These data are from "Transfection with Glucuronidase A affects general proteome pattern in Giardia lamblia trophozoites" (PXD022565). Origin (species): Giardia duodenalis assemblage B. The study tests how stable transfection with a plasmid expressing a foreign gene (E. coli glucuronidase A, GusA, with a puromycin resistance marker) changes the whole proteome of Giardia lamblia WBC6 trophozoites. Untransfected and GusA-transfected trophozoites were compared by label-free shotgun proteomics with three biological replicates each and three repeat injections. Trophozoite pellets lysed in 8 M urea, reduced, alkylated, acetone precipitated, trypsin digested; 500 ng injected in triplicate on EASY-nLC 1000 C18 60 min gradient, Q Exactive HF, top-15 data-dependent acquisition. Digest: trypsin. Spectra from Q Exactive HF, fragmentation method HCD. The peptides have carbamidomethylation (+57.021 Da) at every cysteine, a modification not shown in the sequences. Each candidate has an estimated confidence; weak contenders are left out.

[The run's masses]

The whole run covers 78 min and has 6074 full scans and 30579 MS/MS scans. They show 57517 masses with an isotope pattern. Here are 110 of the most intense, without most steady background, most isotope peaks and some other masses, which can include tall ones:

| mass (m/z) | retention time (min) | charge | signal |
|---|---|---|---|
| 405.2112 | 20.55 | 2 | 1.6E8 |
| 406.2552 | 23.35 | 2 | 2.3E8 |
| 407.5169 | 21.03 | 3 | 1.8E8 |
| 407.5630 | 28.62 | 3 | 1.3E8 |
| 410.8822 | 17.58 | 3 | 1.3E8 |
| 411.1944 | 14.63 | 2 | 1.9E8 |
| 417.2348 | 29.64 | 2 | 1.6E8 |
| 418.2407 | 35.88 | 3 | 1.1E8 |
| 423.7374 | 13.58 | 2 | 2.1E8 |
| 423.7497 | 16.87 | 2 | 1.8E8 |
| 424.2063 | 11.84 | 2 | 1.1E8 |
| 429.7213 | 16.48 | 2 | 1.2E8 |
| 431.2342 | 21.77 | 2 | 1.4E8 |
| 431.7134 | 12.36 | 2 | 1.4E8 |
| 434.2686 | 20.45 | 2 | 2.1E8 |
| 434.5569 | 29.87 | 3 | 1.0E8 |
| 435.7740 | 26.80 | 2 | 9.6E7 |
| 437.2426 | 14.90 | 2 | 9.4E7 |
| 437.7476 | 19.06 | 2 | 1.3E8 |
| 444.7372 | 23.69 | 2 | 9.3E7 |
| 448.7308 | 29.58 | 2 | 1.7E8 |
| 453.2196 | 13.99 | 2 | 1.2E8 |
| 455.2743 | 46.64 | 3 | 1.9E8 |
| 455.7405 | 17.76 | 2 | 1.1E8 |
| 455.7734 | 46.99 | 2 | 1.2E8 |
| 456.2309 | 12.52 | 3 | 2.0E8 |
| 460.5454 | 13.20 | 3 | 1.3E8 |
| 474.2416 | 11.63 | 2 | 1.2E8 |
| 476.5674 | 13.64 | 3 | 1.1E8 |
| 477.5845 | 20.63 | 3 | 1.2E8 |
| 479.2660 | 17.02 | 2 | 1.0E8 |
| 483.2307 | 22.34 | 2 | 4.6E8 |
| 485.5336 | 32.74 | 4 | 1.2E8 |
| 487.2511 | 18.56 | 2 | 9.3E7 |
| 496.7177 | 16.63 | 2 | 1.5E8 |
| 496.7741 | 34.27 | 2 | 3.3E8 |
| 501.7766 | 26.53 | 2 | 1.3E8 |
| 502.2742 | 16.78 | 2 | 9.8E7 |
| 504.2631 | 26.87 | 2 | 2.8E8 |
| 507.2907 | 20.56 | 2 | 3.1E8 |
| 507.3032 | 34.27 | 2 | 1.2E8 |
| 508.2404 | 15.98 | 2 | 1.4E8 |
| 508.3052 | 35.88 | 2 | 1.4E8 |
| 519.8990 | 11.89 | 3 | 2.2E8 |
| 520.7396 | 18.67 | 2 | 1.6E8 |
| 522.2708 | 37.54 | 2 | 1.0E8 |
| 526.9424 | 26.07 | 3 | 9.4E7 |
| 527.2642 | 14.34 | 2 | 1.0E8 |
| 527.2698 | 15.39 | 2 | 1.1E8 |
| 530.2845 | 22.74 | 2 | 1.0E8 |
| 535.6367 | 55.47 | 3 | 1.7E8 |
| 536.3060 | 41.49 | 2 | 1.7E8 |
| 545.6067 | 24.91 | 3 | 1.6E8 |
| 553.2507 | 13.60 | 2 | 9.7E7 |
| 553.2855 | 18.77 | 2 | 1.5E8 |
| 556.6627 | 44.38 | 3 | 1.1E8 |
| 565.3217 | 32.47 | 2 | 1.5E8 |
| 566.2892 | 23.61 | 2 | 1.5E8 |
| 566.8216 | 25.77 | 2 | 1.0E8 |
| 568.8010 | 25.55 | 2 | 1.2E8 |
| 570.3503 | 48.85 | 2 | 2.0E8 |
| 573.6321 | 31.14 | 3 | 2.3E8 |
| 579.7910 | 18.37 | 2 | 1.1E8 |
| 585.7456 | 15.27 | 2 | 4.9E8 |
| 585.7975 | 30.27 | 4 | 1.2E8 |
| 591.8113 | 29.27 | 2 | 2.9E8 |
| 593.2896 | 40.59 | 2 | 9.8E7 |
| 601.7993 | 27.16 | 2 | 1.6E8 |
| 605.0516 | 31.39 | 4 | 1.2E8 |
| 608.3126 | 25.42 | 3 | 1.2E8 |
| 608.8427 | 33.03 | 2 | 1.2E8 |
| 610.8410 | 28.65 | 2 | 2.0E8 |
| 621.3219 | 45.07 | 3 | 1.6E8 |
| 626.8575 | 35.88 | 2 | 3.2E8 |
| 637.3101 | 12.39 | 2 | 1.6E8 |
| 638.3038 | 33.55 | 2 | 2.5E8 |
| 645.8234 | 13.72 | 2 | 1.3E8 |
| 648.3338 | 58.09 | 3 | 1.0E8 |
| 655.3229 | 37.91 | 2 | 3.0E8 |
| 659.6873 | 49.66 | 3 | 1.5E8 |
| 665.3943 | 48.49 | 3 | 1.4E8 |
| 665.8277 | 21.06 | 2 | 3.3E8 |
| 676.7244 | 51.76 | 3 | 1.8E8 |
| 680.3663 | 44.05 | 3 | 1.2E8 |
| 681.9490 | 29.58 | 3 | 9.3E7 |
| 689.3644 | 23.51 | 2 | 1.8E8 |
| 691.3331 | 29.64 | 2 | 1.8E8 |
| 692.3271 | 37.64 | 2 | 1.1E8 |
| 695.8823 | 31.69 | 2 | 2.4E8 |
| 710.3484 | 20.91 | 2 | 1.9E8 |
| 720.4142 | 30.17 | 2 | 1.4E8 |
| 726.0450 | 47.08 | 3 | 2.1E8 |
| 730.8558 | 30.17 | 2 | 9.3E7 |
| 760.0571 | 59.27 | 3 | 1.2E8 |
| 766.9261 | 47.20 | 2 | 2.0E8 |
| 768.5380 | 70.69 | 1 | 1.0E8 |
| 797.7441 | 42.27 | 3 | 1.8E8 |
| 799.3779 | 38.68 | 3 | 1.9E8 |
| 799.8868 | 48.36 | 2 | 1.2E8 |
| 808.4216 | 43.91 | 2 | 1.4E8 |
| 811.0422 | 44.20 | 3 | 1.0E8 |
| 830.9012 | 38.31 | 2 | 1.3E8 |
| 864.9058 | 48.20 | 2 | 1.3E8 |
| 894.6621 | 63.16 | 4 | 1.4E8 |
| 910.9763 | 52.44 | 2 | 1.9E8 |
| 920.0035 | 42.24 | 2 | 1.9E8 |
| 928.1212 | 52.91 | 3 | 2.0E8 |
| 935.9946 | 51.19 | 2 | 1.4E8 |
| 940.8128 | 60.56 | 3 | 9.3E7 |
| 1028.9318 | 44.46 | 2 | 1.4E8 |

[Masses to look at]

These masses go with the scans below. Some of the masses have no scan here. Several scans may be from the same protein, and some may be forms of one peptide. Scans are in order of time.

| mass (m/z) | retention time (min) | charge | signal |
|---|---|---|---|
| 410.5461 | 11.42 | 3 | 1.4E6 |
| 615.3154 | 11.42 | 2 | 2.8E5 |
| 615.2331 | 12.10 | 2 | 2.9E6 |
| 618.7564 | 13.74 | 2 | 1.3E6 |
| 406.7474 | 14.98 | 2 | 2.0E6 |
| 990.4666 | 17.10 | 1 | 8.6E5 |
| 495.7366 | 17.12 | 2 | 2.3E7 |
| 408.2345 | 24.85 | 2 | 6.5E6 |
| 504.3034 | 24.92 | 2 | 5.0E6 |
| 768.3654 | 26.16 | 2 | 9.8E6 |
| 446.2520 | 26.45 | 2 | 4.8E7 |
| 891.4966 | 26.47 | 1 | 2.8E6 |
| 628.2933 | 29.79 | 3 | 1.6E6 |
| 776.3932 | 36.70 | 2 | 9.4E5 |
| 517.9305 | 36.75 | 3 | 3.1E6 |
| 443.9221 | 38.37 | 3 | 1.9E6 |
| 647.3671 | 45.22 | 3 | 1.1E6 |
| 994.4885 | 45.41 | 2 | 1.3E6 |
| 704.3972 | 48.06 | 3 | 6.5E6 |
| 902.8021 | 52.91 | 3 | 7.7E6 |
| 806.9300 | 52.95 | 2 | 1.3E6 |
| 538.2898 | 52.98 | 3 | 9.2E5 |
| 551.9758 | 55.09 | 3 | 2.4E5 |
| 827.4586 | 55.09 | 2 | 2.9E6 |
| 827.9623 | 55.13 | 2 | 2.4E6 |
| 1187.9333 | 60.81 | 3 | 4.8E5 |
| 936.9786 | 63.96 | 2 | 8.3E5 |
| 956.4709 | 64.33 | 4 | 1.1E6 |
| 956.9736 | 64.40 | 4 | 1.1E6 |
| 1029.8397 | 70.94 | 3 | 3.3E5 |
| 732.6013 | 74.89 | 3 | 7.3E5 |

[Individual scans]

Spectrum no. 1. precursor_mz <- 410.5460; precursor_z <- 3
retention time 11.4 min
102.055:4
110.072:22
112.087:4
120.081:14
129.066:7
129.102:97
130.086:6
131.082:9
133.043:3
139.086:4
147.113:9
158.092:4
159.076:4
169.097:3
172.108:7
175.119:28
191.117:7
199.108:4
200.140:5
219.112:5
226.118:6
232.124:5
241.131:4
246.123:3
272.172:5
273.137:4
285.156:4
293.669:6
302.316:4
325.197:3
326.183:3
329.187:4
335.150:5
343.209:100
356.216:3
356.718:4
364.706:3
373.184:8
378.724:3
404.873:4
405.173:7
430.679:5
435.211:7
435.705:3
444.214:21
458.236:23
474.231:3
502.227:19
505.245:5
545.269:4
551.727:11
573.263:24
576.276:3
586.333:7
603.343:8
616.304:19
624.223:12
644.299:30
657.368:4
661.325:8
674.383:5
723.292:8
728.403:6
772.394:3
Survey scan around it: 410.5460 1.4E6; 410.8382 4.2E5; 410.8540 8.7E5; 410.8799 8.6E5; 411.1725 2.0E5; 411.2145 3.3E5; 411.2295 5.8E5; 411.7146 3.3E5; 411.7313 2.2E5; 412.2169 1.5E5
Best candidate: TRDEAAKDPAR, very strong, 99%
Fragment annotation: {"175.119": "y1", "343.209": "y3", "172.108": "y3++", "458.236": "y4", "586.333": "y5", "293.669": "y5++", "657.368": "y6", "329.187": "y6++", "728.403": "y7", "364.706": "y7++", "373.184": "b3", "502.227": "b4", "573.263": "b5", "644.299": "b6", "772.394": "b7", "444.214": "b8++", "158.092": "y1-NH3", "325.197": "y3-H2O", "326.183": "y3-NH3", "285.156": "y5-NH3++", "241.131": "b2-NH3", "435.211": "b8-H2O++", "435.705": "b8-NH3++", "474.231": "a4", "545.269": "a5", "616.304": "a6", "404.873": "parent-NH3+++", "169.097": "int PA", "200.140": "int AK", "102.055": "immonium E", "112.087": "immonium R-NH3"}

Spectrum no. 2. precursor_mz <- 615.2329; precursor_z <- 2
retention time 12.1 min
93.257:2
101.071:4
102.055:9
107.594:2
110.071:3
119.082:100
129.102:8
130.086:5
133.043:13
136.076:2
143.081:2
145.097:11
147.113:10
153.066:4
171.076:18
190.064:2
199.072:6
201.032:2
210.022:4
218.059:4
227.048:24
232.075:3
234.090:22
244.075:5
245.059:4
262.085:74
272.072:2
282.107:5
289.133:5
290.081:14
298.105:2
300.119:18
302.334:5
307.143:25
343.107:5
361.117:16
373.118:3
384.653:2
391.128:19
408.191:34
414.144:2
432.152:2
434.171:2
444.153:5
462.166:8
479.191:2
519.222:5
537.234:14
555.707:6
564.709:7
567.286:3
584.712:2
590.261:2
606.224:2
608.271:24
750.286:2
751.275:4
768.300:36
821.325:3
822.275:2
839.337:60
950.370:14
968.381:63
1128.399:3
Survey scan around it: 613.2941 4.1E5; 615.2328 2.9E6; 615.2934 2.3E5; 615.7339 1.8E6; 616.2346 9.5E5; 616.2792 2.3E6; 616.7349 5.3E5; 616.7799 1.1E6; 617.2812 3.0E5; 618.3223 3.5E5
Best candidate: TCEACAETCK, very strong, 99%
Fragment annotation: {"147.113": "y1", "307.143": "y2", "408.191": "y3", "537.234": "y4", "608.271": "y5", "768.300": "y6", "384.653": "y6++", "839.337": "y7", "968.381": "y8", "564.709": "y9++", "262.085": "b2", "391.128": "b3", "462.166": "b4", "822.275": "b7", "129.102": "y1-H2O", "130.086": "y1-NH3", "289.133": "y2-H2O", "519.222": "y4-H2O", "590.261": "y5-H2O", "750.286": "y6-H2O", "751.275": "y6-NH3", "821.325": "y7-H2O", "950.370": "y8-H2O", "555.707": "y9-H2O++", "244.075": "b2-H2O", "373.118": "b3-H2O", "444.153": "b4-H2O", "234.090": "a2", "434.171": "a4", "606.224": "parent-H2O++", "232.075": "int AC", "272.072": "int CE-H2O", "290.081": "int CE", "343.107": "int CEA-H2O", "361.117": "int CEA", "432.152": "int EACA", "102.055": "immonium E", "133.043": "immonium C(cam)"}

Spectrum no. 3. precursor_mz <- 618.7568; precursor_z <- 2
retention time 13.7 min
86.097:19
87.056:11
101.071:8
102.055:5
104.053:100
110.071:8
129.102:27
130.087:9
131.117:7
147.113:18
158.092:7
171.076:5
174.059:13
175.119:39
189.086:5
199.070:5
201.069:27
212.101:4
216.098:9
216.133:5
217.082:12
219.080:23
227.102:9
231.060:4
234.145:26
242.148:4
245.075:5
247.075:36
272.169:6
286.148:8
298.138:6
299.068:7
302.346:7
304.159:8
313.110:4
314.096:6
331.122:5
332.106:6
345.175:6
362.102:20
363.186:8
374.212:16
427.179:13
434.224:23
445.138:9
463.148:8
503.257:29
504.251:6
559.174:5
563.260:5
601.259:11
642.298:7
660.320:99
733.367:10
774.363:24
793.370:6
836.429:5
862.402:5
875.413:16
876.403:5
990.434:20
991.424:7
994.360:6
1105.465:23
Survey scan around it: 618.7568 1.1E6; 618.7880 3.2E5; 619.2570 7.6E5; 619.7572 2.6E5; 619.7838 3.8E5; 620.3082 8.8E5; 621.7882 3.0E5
Best candidate: MDDTNPEAESK, very strong, 99%
Protein: glutamine--tRNA ligase (QR46_3278, A0A132NRQ0)
Fragment annotation: {"147.113": "y1", "234.145": "y2", "363.186": "y3", "434.224": "y4", "660.320": "y6", "774.363": "y7", "875.413": "y8", "990.434": "y9", "1105.465": "y10", "247.075": "b2", "362.102": "b3", "463.148": "b4", "129.102": "y1-H2O", "130.087": "y1-NH3", "216.133": "y2-H2O", "345.175": "y3-H2O", "445.138": "b4-H2O", "219.080": "a2", "189.086": "int DT-CO", "199.070": "int DT-H2O", "212.101": "int NP", "216.098": "int TN", "217.082": "int DT", "227.102": "int PE", "231.060": "int DD", "298.138": "int PEA", "314.096": "int DDT-H2O", "331.122": "int DTN", "332.106": "int DDT", "427.179": "int PEAE", "87.056": "immonium N", "102.055": "immonium E", "104.053": "immonium M"}

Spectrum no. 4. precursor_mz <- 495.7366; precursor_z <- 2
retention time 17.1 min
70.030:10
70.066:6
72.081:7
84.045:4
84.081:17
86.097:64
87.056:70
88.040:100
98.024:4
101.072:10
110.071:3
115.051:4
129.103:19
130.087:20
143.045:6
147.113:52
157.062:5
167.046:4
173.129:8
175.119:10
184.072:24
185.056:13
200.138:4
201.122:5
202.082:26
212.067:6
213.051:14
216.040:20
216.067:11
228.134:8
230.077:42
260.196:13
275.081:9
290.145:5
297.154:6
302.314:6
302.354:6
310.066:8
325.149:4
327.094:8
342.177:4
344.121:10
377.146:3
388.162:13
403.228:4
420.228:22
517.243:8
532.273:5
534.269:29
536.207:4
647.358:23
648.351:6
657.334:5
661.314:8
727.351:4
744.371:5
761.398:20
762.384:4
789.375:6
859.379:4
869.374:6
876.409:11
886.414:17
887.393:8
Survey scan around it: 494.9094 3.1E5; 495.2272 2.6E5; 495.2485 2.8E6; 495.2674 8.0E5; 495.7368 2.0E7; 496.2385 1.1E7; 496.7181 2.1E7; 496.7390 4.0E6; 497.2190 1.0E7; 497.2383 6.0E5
Best candidate: NDNLNCIK, very strong, 99%
Fragment annotation: {"147.113": "y1", "260.196": "y2", "420.228": "y3", "534.269": "y4", "647.358": "y5", "761.398": "y6", "230.077": "b2", "344.121": "b3", "129.103": "y1-H2O", "130.087": "y1-NH3", "517.243": "y4-NH3", "744.371": "y6-NH3", "212.067": "b2-H2O", "213.051": "b2-NH3", "327.094": "b3-NH3", "87.056": "a1", "202.082": "a2", "200.138": "int NL-CO", "228.134": "int NL", "275.081": "int NC", "342.177": "int NLN", "388.162": "int LNC", "84.081": "immonium K-NH3", "86.097": "immonium L/I", "88.040": "immonium D"}
Further peaks fit a co-eluting peptide: LSQEEIDR [z=2] - y1 175.119, b2 201.122, y2 290.145, y3 403.228, y4 532.273, y5 661.314, y6 789.375, y7 876.409

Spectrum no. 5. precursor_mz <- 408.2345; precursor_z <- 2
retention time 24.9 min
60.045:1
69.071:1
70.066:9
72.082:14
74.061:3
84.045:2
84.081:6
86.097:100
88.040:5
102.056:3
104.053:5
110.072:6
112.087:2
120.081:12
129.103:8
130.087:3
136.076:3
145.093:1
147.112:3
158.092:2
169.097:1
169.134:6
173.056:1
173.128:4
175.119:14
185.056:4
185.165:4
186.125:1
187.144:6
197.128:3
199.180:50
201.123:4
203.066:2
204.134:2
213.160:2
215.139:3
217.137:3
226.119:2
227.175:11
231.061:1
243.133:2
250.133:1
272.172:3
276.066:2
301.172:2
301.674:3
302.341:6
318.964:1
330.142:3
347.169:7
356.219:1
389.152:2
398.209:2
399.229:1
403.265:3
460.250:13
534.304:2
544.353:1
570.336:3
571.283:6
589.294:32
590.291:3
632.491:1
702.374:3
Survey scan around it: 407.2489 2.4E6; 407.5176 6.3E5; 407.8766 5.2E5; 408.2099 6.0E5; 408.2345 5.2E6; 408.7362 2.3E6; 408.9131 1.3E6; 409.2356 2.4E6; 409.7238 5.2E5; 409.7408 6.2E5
Best candidate: LIELGDR, very strong, 99%
Fragment annotation: {"175.119": "y1", "347.169": "y3", "460.250": "y4", "589.294": "y5", "702.374": "y6", "227.175": "b2", "356.219": "b3", "158.092": "y1-NH3", "330.142": "y3-NH3", "571.283": "y5-H2O", "199.180": "a2", "399.229": "parent-H2O++", "173.056": "int GD", "215.139": "int IE-CO", "243.133": "int IE", "84.045": "immonium E-H2O", "86.097": "immonium L/I", "88.040": "immonium D", "102.056": "immonium E", "112.087": "immonium R-NH3"}

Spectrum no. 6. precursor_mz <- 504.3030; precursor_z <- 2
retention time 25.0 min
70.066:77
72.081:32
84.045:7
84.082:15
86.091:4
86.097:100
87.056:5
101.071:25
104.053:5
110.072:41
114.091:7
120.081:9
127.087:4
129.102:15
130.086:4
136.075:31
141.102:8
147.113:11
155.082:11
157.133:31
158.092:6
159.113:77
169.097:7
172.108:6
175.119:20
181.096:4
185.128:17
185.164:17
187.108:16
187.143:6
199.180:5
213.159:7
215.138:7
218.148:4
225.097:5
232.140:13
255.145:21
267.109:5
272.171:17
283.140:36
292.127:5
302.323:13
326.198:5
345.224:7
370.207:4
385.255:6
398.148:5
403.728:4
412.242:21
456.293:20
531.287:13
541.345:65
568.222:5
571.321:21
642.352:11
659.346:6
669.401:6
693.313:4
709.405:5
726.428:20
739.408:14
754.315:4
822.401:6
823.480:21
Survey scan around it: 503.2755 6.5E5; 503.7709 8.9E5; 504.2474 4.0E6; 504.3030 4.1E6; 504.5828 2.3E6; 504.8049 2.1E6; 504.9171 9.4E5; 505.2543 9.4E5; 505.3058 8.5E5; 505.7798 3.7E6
Best candidate: LAPGQPVGLR, very strong, 99%
Protein: glutamine--tRNA ligase (QR46_3278, A0A132NRQ0)
Fragment annotation: {"175.119": "y1", "345.224": "y3", "541.345": "y5", "669.401": "y6", "726.428": "y7", "823.480": "y8", "412.242": "y8++", "185.128": "b2", "158.092": "y1-NH3", "709.405": "y7-NH3", "403.728": "y8-NH3++", "157.133": "a2", "127.087": "int PG-CO", "141.102": "int AP-CO", "155.082": "int PG", "169.097": "int AP", "283.140": "int PGQ", "70.066": "immonium P", "72.081": "immonium V", "84.045": "immonium Q-NH3", "86.097": "immonium L/I", "101.071": "immonium Q"}
Further peaks fit a co-eluting peptide: SVMEHSTPADAIPR [z=3] - b2 187.108, y2 272.171, y3 385.255, y4 456.293, y5 571.321, y7 739.408

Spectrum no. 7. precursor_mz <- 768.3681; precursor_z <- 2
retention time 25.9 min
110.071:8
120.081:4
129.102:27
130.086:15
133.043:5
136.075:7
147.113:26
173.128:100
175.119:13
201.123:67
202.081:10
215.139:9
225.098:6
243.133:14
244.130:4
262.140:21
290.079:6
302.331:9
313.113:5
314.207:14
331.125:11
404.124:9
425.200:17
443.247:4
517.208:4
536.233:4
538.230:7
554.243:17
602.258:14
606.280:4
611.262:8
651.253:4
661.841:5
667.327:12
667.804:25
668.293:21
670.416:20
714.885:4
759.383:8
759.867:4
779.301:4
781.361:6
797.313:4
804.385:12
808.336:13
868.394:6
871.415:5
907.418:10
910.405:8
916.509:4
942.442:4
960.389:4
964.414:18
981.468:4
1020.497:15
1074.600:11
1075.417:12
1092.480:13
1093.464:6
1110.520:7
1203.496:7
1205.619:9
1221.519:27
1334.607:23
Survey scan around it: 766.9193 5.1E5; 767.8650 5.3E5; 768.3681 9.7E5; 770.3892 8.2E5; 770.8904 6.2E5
Best candidate: SIIEQCHIEYDK with an M+1 precursor, strong, 90%
Fragment annotation: {"147.113": "y1", "262.140": "y2", "425.200": "y3", "554.243": "y4", "667.327": "y5", "804.385": "y6", "964.414": "y7", "1092.480": "y8", "1221.519": "y9", "611.262": "y9++", "1334.607": "y10", "667.804": "y10++", "201.123": "b2", "314.207": "b3", "443.247": "b4", "868.394": "b7", "981.468": "b8", "1110.520": "b9", "129.102": "y1-H2O", "130.086": "y1-NH3", "244.130": "y2-H2O", "536.233": "y4-H2O", "538.230": "y8-NH3++", "1203.496": "y9-H2O", "602.258": "y9-H2O++", "173.128": "a2", "215.139": "int IE-CO", "243.133": "int IE", "110.071": "immonium H", "133.043": "immonium C(cam)", "136.075": "immonium Y"}

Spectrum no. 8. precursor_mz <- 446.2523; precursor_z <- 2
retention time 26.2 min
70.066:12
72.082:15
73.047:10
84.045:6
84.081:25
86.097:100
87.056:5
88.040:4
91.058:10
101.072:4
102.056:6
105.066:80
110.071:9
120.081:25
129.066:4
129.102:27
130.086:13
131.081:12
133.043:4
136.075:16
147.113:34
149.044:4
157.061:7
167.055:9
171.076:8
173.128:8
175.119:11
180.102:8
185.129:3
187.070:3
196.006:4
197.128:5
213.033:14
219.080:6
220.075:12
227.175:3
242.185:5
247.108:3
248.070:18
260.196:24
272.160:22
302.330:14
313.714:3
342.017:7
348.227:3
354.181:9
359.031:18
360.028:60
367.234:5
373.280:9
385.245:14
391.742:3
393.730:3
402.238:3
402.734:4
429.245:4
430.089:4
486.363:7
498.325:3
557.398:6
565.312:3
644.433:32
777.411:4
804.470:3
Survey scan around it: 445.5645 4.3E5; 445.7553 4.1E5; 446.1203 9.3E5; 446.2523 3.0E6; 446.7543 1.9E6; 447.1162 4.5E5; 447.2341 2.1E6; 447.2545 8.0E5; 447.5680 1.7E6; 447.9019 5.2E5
Best candidate: SCSALLLK, very strong, 99%
Fragment annotation: {"147.113": "y1", "260.196": "y2", "373.280": "y3", "486.363": "y4", "557.398": "y5", "644.433": "y6", "804.470": "y7", "402.734": "y7++", "248.070": "b2", "129.102": "y1-H2O", "130.086": "y1-NH3", "242.185": "y2-H2O", "313.714": "y6-H2O++", "393.730": "y7-H2O++", "220.075": "a2", "272.160": "int SAL", "385.245": "int SALL", "84.081": "immonium K-NH3", "86.097": "immonium L/I", "133.043": "immonium C(cam)"}

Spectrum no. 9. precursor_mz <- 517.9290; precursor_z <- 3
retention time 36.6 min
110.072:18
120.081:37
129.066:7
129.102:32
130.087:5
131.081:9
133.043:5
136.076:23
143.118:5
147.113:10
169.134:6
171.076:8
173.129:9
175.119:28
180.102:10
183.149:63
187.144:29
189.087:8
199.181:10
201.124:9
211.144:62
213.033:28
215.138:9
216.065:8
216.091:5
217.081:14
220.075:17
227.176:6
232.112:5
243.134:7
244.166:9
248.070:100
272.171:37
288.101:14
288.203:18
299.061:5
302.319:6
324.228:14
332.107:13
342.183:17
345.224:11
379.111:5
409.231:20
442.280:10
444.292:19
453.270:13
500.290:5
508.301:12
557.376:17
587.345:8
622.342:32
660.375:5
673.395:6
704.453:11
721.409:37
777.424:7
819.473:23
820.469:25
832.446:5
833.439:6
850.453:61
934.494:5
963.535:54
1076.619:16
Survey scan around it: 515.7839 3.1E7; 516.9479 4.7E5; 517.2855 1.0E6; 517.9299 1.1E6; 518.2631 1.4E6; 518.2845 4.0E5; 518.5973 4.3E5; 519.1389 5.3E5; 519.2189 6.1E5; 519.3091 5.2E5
Best candidate: SCMPLIEVNVHPR, very strong, 99%
Fragment annotation: {"175.119": "y1", "272.171": "y2", "409.231": "y3", "508.301": "y4", "622.342": "y5", "721.409": "y6", "850.453": "y7", "963.535": "y8", "1076.619": "y9", "587.345": "y10++", "248.070": "b2", "379.111": "b3", "832.446": "y7-H2O", "220.075": "a2", "183.149": "int PL-CO", "199.181": "int LI-CO", "211.144": "int PL", "215.138": "int IE-CO", "227.176": "int LI", "243.134": "int IE", "324.228": "int PLI", "342.183": "int MPL", "453.270": "int PLIE", "110.072": "immonium H", "133.043": "immonium C(cam)"}

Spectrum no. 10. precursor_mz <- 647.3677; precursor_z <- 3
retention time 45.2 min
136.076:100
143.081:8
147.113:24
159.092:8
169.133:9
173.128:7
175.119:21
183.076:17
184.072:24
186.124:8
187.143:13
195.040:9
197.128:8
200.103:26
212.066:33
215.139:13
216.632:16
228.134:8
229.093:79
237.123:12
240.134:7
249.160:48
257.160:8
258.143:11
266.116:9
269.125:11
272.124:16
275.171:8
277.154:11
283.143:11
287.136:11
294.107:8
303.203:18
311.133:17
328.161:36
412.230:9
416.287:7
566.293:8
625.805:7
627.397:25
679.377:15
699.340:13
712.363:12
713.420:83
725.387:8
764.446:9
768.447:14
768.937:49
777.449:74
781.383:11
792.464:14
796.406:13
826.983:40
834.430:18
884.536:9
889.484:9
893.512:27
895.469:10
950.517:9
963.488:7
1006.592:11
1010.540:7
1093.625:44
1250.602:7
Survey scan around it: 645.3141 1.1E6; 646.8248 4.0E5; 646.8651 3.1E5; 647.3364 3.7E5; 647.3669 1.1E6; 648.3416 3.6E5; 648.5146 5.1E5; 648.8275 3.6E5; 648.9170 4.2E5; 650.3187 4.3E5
Best candidate: unidentified

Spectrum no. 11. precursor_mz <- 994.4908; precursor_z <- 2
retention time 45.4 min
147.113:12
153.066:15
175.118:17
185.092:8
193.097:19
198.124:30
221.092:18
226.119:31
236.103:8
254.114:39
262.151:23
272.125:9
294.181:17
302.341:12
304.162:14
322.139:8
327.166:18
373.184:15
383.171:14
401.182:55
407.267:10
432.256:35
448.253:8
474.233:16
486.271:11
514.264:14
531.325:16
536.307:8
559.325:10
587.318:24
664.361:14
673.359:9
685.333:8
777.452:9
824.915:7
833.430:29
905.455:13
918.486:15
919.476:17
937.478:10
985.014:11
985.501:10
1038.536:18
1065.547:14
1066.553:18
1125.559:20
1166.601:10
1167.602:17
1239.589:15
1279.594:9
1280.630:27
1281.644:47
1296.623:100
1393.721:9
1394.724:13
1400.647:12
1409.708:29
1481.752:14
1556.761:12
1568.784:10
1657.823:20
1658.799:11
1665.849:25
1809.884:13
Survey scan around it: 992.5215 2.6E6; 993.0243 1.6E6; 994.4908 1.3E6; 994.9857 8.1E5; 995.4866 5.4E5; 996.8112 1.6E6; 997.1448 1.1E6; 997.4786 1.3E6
Best candidate: GYTPSSIN[Deamidated]TFCQVVGISR with an M+1 precursor, strong, 90%
Protein: glutamine--tRNA ligase (QR46_3278, A0A132NRQ0)
Fragment annotation: {"175.118": "y1", "262.151": "y2", "432.256": "y4", "531.325": "y5", "918.486": "y8", "1065.547": "y9", "1166.601": "y10", "1281.644": "y11", "1394.724": "y12", "1481.752": "y13", "1568.784": "y14", "1665.849": "y15", "833.430": "y15++", "221.092": "b2", "322.139": "b3", "824.915": "y15-NH3++", "401.182": "b4-H2O", "193.097": "a2", "254.114": "int PSS-H2O", "272.125": "int PSS", "1066.553": "y9 isotope", "1167.602": "y10 isotope"}

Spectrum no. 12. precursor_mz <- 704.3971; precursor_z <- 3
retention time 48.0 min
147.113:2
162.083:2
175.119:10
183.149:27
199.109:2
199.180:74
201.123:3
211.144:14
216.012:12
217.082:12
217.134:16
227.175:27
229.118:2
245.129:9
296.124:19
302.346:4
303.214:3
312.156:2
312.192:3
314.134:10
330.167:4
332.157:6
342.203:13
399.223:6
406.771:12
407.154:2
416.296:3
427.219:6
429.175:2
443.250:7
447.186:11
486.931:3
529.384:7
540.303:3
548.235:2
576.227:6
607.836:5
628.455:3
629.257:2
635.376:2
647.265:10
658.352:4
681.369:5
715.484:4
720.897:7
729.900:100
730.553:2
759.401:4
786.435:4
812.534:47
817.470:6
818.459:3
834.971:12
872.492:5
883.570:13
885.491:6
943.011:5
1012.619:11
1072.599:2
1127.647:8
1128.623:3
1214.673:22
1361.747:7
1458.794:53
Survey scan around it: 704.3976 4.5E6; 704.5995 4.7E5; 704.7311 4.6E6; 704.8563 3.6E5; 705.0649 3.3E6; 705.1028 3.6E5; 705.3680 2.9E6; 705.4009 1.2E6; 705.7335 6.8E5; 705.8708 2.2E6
Best candidate: IIDTPIPFSDEAPSVLIKR, very strong, 99%
Fragment annotation: {"175.119": "y1", "303.214": "y2", "416.296": "y3", "529.384": "y4", "628.455": "y5", "715.484": "y6", "812.534": "y7", "406.771": "y7++", "883.570": "y8", "1012.619": "y9", "1127.647": "y10", "1214.673": "y11", "607.836": "y11++", "1361.747": "y12", "681.369": "y12++", "1458.794": "y13", "729.900": "y13++", "786.435": "y14++", "834.971": "y15++", "885.491": "y16++", "943.011": "y17++", "227.175": "b2", "342.203": "b3", "443.250": "b4", "540.303": "b5", "720.897": "y13-H2O++", "635.376": "b6-H2O", "199.180": "a2", "183.149": "int PI-CO", "199.109": "int TP", "201.123": "int ID-CO", "211.144": "int PI", "217.082": "int DT", "217.134": "int PF-CO", "229.118": "int ID", "245.129": "int PF", "296.124": "int DTP-H2O", "312.156": "int IDT-H2O", "312.192": "int TPI", "314.134": "int DTP", "330.167": "int IDT", "427.219": "int IDTP", "447.186": "int PFSD", "576.227": "int PFSDE", "647.265": "int PFSDEA"}
Further peaks fit a co-eluting peptide: SSYSILTPDLWK [z=2] - y1 147.113, y5 658.352, y6 759.401, y7 872.492, y9 1072.599

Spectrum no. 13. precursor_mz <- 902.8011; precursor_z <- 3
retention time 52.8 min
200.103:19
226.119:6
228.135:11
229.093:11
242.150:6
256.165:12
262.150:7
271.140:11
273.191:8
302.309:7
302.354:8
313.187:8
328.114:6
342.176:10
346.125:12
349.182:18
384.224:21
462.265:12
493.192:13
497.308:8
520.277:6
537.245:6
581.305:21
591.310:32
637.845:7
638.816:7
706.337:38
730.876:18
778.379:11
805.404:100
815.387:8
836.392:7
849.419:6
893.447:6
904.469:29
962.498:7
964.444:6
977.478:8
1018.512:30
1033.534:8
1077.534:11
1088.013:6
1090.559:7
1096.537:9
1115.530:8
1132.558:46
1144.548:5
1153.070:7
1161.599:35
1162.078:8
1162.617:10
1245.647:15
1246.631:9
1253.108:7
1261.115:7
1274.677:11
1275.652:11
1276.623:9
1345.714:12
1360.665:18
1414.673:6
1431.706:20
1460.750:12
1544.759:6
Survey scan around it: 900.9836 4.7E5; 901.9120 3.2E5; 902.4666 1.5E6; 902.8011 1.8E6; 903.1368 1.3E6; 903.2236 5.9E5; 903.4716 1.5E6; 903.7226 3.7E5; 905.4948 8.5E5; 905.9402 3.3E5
Best candidate: LAAQLQEAHAQIADLNNVVDELSSR with an M+1 precursor, very strong, 99%
Fragment annotation: {"262.150": "y2", "349.182": "y3", "462.265": "y4", "591.310": "y5", "706.337": "y6", "805.404": "y7", "904.469": "y8", "1018.512": "y9", "1132.558": "y10", "1245.647": "y11", "1360.665": "y12", "1431.706": "y13", "256.165": "b3", "384.224": "b4", "497.308": "b5", "962.498": "b9", "1033.534": "b10", "1161.599": "b11", "581.305": "b11++", "1274.677": "b12", "637.845": "b12++", "1345.714": "b13", "1460.750": "b14", "730.876": "b14++", "1115.530": "y10-NH3", "1414.673": "y13-NH3", "1096.537": "y20-NH3++", "1153.070": "y21-NH3++", "200.103": "int AQ", "228.135": "int LN", "229.093": "int NN", "242.150": "int QL", "271.140": "int AAQ", "313.187": "int AQL", "342.176": "int LNN"}

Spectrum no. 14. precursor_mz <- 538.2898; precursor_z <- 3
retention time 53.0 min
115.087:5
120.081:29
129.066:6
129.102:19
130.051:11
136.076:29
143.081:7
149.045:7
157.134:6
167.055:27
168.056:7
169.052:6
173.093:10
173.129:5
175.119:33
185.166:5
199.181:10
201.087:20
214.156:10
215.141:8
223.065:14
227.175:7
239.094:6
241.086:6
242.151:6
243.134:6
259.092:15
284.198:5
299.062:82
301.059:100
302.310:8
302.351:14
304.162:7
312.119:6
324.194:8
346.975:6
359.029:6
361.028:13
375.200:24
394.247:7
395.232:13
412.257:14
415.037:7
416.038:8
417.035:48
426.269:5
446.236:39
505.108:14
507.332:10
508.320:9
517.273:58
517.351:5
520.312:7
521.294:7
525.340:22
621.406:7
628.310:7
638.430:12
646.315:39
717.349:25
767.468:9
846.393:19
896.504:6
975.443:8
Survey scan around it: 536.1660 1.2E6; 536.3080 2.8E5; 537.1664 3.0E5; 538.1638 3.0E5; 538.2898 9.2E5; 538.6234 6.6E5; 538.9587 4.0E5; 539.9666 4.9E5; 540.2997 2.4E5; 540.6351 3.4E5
Best candidate: QIVALLEEAEAAAER, very strong, 99%
Fragment annotation: {"175.119": "y1", "304.162": "y2", "375.200": "y3", "446.236": "y4", "517.273": "y5", "646.315": "y6", "717.349": "y7", "846.393": "y8", "975.443": "y9", "242.151": "b2", "412.257": "b4", "525.340": "b5", "638.430": "b6", "767.468": "b7", "896.504": "b8", "628.310": "y6-H2O", "324.194": "b3-NH3", "394.247": "b4-H2O", "395.232": "b4-NH3", "507.332": "b5-H2O", "508.320": "b5-NH3", "621.406": "b6-NH3", "214.156": "a2", "284.198": "int IVA"}

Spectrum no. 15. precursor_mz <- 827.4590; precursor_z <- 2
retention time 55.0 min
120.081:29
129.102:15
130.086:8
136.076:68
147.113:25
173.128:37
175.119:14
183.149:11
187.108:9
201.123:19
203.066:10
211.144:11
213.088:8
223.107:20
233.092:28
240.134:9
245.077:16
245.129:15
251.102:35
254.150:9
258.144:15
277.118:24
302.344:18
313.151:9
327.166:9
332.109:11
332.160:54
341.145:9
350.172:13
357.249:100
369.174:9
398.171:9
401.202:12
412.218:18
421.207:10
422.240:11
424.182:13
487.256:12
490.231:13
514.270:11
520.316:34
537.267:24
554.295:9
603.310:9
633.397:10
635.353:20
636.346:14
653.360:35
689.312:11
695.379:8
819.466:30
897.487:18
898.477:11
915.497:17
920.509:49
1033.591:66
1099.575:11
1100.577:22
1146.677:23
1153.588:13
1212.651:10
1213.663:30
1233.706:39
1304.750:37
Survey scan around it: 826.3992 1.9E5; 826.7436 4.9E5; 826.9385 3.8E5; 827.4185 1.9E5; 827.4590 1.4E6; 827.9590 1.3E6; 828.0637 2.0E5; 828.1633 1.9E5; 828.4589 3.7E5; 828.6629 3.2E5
Best candidate: YSVASILTGELYPIK, very strong, 99%
Fragment annotation: {"147.113": "y1", "357.249": "y3", "520.316": "y4", "633.397": "y5", "819.466": "y7", "920.509": "y8", "1033.591": "y9", "1146.677": "y10", "1233.706": "y11", "1304.750": "y12", "251.102": "b2", "350.172": "b3", "421.207": "b4", "129.102": "y1-H2O", "130.086": "y1-NH3", "233.092": "b2-H2O", "332.160": "b3-H2O", "490.231": "b5-H2O", "603.310": "b6-H2O", "223.107": "a2", "173.128": "int SI-CO", "183.149": "int PI-CO", "187.108": "int SV", "201.123": "int SI", "211.144": "int PI", "240.134": "int SVA-H2O", "258.144": "int SVA", "401.202": "int LTGE", "136.076": "immonium Y"}

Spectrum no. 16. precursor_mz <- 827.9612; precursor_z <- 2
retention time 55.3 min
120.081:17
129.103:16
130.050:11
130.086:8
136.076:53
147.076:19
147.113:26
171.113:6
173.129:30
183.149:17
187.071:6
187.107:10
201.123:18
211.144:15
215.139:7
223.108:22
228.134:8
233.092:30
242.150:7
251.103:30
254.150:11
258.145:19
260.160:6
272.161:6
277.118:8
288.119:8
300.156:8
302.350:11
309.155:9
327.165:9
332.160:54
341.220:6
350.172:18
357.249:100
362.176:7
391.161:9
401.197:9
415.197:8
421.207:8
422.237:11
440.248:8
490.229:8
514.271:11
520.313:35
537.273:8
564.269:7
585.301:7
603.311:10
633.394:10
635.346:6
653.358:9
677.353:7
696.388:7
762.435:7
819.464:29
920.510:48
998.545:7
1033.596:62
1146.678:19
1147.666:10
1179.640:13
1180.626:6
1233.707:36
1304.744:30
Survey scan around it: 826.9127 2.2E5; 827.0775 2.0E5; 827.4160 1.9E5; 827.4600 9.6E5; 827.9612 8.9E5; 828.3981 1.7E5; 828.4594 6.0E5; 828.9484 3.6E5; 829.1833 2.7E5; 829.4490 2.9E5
Best candidate: YSVASILTGELYPIK with an M+1 precursor, very strong, 99%
Fragment annotation: {"147.113": "y1", "357.249": "y3", "520.313": "y4", "633.394": "y5", "762.435": "y6", "819.464": "y7", "920.510": "y8", "1033.596": "y9", "1146.678": "y10", "1233.707": "y11", "1304.744": "y12", "251.103": "b2", "350.172": "b3", "421.207": "b4", "129.103": "y1-H2O", "130.086": "y1-NH3", "233.092": "b2-H2O", "332.160": "b3-H2O", "490.229": "b5-H2O", "603.311": "b6-H2O", "223.108": "a2", "171.113": "int VA", "173.129": "int SI-CO", "183.149": "int PI-CO", "187.071": "int GE", "187.107": "int SV", "201.123": "int SI", "211.144": "int PI", "215.139": "int LT", "254.150": "int ASI-H2O", "258.145": "int SVA", "272.161": "int ASI", "288.119": "int TGE", "300.156": "int GEL", "136.076": "immonium Y"}

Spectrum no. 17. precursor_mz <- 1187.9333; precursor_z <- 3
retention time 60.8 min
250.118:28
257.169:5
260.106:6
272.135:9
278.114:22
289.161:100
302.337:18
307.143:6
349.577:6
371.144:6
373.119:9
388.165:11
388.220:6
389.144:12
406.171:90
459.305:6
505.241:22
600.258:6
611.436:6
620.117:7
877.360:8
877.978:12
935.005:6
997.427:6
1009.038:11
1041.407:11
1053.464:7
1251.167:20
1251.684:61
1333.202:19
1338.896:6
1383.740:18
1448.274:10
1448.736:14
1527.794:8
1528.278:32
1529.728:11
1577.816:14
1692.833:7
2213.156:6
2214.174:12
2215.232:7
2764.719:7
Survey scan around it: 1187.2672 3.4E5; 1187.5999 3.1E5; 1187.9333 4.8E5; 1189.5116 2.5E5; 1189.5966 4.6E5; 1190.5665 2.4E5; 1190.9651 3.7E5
Best candidate: not identified

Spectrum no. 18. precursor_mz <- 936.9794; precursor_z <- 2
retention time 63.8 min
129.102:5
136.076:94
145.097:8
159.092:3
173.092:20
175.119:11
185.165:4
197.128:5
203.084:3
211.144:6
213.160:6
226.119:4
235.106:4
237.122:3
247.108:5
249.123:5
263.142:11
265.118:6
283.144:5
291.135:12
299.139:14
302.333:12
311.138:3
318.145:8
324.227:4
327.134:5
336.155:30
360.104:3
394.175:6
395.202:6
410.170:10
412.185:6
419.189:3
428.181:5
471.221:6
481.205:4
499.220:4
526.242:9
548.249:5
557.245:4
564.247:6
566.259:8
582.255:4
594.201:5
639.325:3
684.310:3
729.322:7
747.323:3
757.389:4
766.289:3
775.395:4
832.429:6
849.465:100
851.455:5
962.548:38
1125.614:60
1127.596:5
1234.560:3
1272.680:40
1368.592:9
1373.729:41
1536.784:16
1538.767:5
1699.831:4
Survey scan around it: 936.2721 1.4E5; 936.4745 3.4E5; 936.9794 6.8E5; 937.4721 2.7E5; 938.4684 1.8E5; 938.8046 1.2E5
Best candidate: TAYYTFYLPLIMGYR with an M+1 precursor, very strong, 99%
Fragment annotation: {"175.119": "y1", "395.202": "y3", "526.242": "y4", "639.325": "y5", "849.465": "y7", "962.548": "y8", "1125.614": "y9", "1272.680": "y10", "1373.729": "y11", "1536.784": "y12", "1699.831": "y13", "173.092": "b2", "336.155": "b3", "499.220": "b4", "747.323": "b6", "832.429": "y7-NH3", "318.145": "b3-H2O", "481.205": "b4-H2O", "582.255": "b5-H2O", "729.322": "b6-H2O", "145.097": "a2", "471.221": "a4", "211.144": "int LP", "235.106": "int AY", "237.122": "int YT-CO", "247.108": "int YT-H2O", "249.123": "int TF", "265.118": "int YT", "283.144": "int FY-CO", "299.139": "int YY-CO", "311.138": "int FY", "324.227": "int LPL", "327.134": "int YY", "394.175": "int YTF-H2O", "410.170": "int YYT-H2O", "412.185": "int YTF", "428.181": "int YYT", "136.076": "immonium Y"}

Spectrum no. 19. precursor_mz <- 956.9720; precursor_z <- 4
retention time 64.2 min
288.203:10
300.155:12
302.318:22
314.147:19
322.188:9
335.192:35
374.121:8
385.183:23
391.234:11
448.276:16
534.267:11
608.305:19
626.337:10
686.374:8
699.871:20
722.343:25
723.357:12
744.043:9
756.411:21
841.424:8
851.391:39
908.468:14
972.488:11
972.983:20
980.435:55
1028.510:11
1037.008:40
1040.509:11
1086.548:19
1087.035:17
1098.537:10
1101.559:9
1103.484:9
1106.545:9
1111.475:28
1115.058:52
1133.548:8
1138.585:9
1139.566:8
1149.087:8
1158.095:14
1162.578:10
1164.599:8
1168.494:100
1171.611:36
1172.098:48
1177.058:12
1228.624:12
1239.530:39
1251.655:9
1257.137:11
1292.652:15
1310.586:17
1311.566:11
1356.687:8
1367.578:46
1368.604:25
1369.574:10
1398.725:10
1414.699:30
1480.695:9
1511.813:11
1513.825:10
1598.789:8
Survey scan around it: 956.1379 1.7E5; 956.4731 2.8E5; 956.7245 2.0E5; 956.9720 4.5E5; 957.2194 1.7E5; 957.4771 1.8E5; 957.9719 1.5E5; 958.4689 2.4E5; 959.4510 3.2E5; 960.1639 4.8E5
Best candidate: DKTFLHGPLELFITSDEEVGLLGAAGMEENCLTSK with an M+3 precursor, very strong, 99%
Fragment annotation: {"335.192": "y3", "448.276": "y4", "608.305": "y5", "722.343": "y6", "851.391": "y7", "980.435": "y8", "1111.475": "y9", "1168.494": "y10", "1239.530": "y11", "1310.586": "y12", "1367.578": "y13", "1480.695": "y14", "1138.585": "b10", "1251.655": "b11", "626.337": "b11++", "1398.725": "b12", "699.871": "b12++", "1511.813": "b13", "756.411": "b13++", "972.488": "b17++", "1037.008": "b18++", "1086.548": "b19++", "1115.058": "b20++", "1171.611": "b21++", "1028.510": "b18-NH3++", "1106.545": "b20-NH3++", "1162.578": "b21-H2O++", "1598.789": "b30-H2O++", "972.983": "b17++ isotope"}

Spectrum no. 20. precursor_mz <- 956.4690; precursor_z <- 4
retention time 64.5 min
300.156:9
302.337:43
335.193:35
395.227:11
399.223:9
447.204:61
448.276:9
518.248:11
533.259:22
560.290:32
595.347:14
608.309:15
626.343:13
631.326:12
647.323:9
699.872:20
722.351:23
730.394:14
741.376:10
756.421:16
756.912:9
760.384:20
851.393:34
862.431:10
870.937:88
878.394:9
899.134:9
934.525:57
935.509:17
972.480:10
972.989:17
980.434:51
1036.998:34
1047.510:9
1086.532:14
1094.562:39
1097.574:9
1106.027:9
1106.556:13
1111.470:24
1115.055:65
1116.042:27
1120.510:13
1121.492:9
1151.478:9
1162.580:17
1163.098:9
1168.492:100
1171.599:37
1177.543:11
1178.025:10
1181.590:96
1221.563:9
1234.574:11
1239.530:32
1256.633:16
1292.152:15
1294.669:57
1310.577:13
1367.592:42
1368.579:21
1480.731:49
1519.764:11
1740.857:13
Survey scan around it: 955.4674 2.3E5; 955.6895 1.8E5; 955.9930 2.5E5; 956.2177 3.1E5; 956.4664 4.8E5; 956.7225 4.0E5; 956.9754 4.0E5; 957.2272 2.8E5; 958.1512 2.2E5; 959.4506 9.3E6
Best candidate: DKTFLHGPLELFITSDEEVGLLGAAGMEENCLTSK with an M+1 precursor, very strong, 99%
Fragment annotation: {"335.193": "y3", "448.276": "y4", "608.309": "y5", "722.351": "y6", "851.393": "y7", "980.434": "y8", "1111.470": "y9", "1168.492": "y10", "1239.530": "y11", "1310.577": "y12", "1367.592": "y13", "626.343": "b11++", "699.872": "b12++", "756.421": "b13++", "972.480": "b17++", "1036.998": "b18++", "1086.532": "b19++", "1115.055": "b20++", "1171.599": "b21++", "1256.633": "b23++", "1292.152": "b24++", "1151.478": "y10-NH3", "1106.556": "b20-NH3++", "1162.580": "b21-H2O++", "1163.098": "b21-NH3++", "399.223": "int EVGL", "972.989": "b17++ isotope"}

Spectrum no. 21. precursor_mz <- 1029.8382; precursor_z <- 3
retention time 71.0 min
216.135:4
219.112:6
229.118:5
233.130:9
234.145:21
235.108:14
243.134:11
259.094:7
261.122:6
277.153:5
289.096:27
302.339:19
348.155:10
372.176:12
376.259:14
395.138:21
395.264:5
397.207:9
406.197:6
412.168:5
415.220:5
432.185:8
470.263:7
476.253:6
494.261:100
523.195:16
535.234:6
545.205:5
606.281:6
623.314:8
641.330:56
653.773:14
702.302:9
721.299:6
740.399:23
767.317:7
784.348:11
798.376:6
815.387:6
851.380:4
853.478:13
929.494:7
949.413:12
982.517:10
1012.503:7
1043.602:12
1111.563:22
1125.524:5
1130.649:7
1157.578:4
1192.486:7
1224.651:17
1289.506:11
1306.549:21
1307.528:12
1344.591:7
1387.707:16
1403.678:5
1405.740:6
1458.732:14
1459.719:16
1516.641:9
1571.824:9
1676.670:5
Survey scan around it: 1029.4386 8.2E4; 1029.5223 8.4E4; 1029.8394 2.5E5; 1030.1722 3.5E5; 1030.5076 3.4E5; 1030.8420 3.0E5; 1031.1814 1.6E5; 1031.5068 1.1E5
Best candidate: AYCQPTDIENNPLLAYLEEIVFPYSK, very strong, 99%
Fragment annotation: {"234.145": "y2", "397.207": "y3", "494.261": "y4", "641.330": "y5", "740.399": "y6", "853.478": "y7", "982.517": "y8", "1111.563": "y9", "1224.651": "y10", "1387.707": "y11", "1458.732": "y12", "1571.824": "y13", "235.108": "b2", "395.138": "b3", "523.195": "b4", "721.299": "b6", "949.413": "b8", "1192.486": "b10", "1306.549": "b11", "216.135": "y2-H2O", "476.253": "y4-H2O", "623.314": "y5-H2O", "1289.506": "b11-NH3", "229.118": "int DI", "233.130": "int PY-CO", "243.134": "int IE", "259.094": "int EE", "261.122": "int PY", "277.153": "int YL", "289.096": "int CQ", "348.155": "int PYS", "372.176": "int LEE", "395.264": "int PLLA", "406.197": "int YLE"}

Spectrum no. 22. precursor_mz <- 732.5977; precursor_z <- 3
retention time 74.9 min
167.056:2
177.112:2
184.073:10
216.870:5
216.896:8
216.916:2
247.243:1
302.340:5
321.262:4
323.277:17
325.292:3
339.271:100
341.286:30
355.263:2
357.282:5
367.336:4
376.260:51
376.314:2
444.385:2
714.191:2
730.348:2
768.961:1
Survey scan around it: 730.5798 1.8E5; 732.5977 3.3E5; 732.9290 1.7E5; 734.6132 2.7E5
Best candidate: unidentified

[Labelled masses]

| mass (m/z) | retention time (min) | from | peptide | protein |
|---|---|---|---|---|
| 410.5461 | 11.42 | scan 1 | TRDEAAKDPAR | - |
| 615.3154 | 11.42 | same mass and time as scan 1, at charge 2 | TRDEAAKDPAR | - |
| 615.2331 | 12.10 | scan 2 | TCEACAETCK | - |
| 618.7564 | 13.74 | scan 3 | MDDTNPEAESK | glutamine--tRNA ligase (A0A132NRQ0) |
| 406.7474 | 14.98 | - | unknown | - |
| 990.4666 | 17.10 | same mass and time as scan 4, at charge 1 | NDNLNCIK | - |
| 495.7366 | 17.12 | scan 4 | NDNLNCIK | - |
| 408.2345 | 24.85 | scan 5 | LIELGDR | - |
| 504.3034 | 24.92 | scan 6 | LAPGQPVGLR | glutamine--tRNA ligase (A0A132NRQ0) |
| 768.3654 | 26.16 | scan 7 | SIIEQCHIEYDK with an M+1 precursor | - |
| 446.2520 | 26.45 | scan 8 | SCSALLLK | - |
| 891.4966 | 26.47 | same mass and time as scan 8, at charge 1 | SCSALLLK | - |
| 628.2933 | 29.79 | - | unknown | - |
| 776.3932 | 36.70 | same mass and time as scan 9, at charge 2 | SCMPLIEVNVHPR | - |
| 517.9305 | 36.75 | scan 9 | SCMPLIEVNVHPR | - |
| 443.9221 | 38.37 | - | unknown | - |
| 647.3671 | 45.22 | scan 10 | unknown | - |
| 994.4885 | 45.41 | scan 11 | GYTPSSIN[Deamidated]TFCQVVGISR with an M+1 precursor | glutamine--tRNA ligase (A0A132NRQ0) |
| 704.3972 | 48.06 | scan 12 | IIDTPIPFSDEAPSVLIKR | - |
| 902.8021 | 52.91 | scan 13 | LAAQLQEAHAQIADLNNVVDELSSR with an M+1 precursor | - |
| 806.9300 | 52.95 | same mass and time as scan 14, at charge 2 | QIVALLEEAEAAAER | - |
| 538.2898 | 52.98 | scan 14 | QIVALLEEAEAAAER | - |
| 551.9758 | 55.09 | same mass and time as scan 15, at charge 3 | YSVASILTGELYPIK | - |
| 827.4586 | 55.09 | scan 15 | YSVASILTGELYPIK | - |
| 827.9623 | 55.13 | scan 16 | YSVASILTGELYPIK with an M+1 precursor | - |
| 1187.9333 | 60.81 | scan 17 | unknown | - |
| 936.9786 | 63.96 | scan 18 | TAYYTFYLPLIMGYR with an M+1 precursor | - |
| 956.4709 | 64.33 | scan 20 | DKTFLHGPLELFITSDEEVGLLGAAGMEENCLTSK with an M+1 precursor | - |
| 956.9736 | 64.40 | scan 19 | DKTFLHGPLELFITSDEEVGLLGAAGMEENCLTSK with an M+3 precursor | - |
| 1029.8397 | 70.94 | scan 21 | AYCQPTDIENNPLLAYLEEIVFPYSK | - |
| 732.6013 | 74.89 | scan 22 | unknown | - |

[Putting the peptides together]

- Scans 3, 6 and 11: 3 peptides of glutamine--tRNA ligase (QR46_3278, A0A132NRQ0). These scans cover residues 255-265, 494-511 and 600-609 of its 763 residues.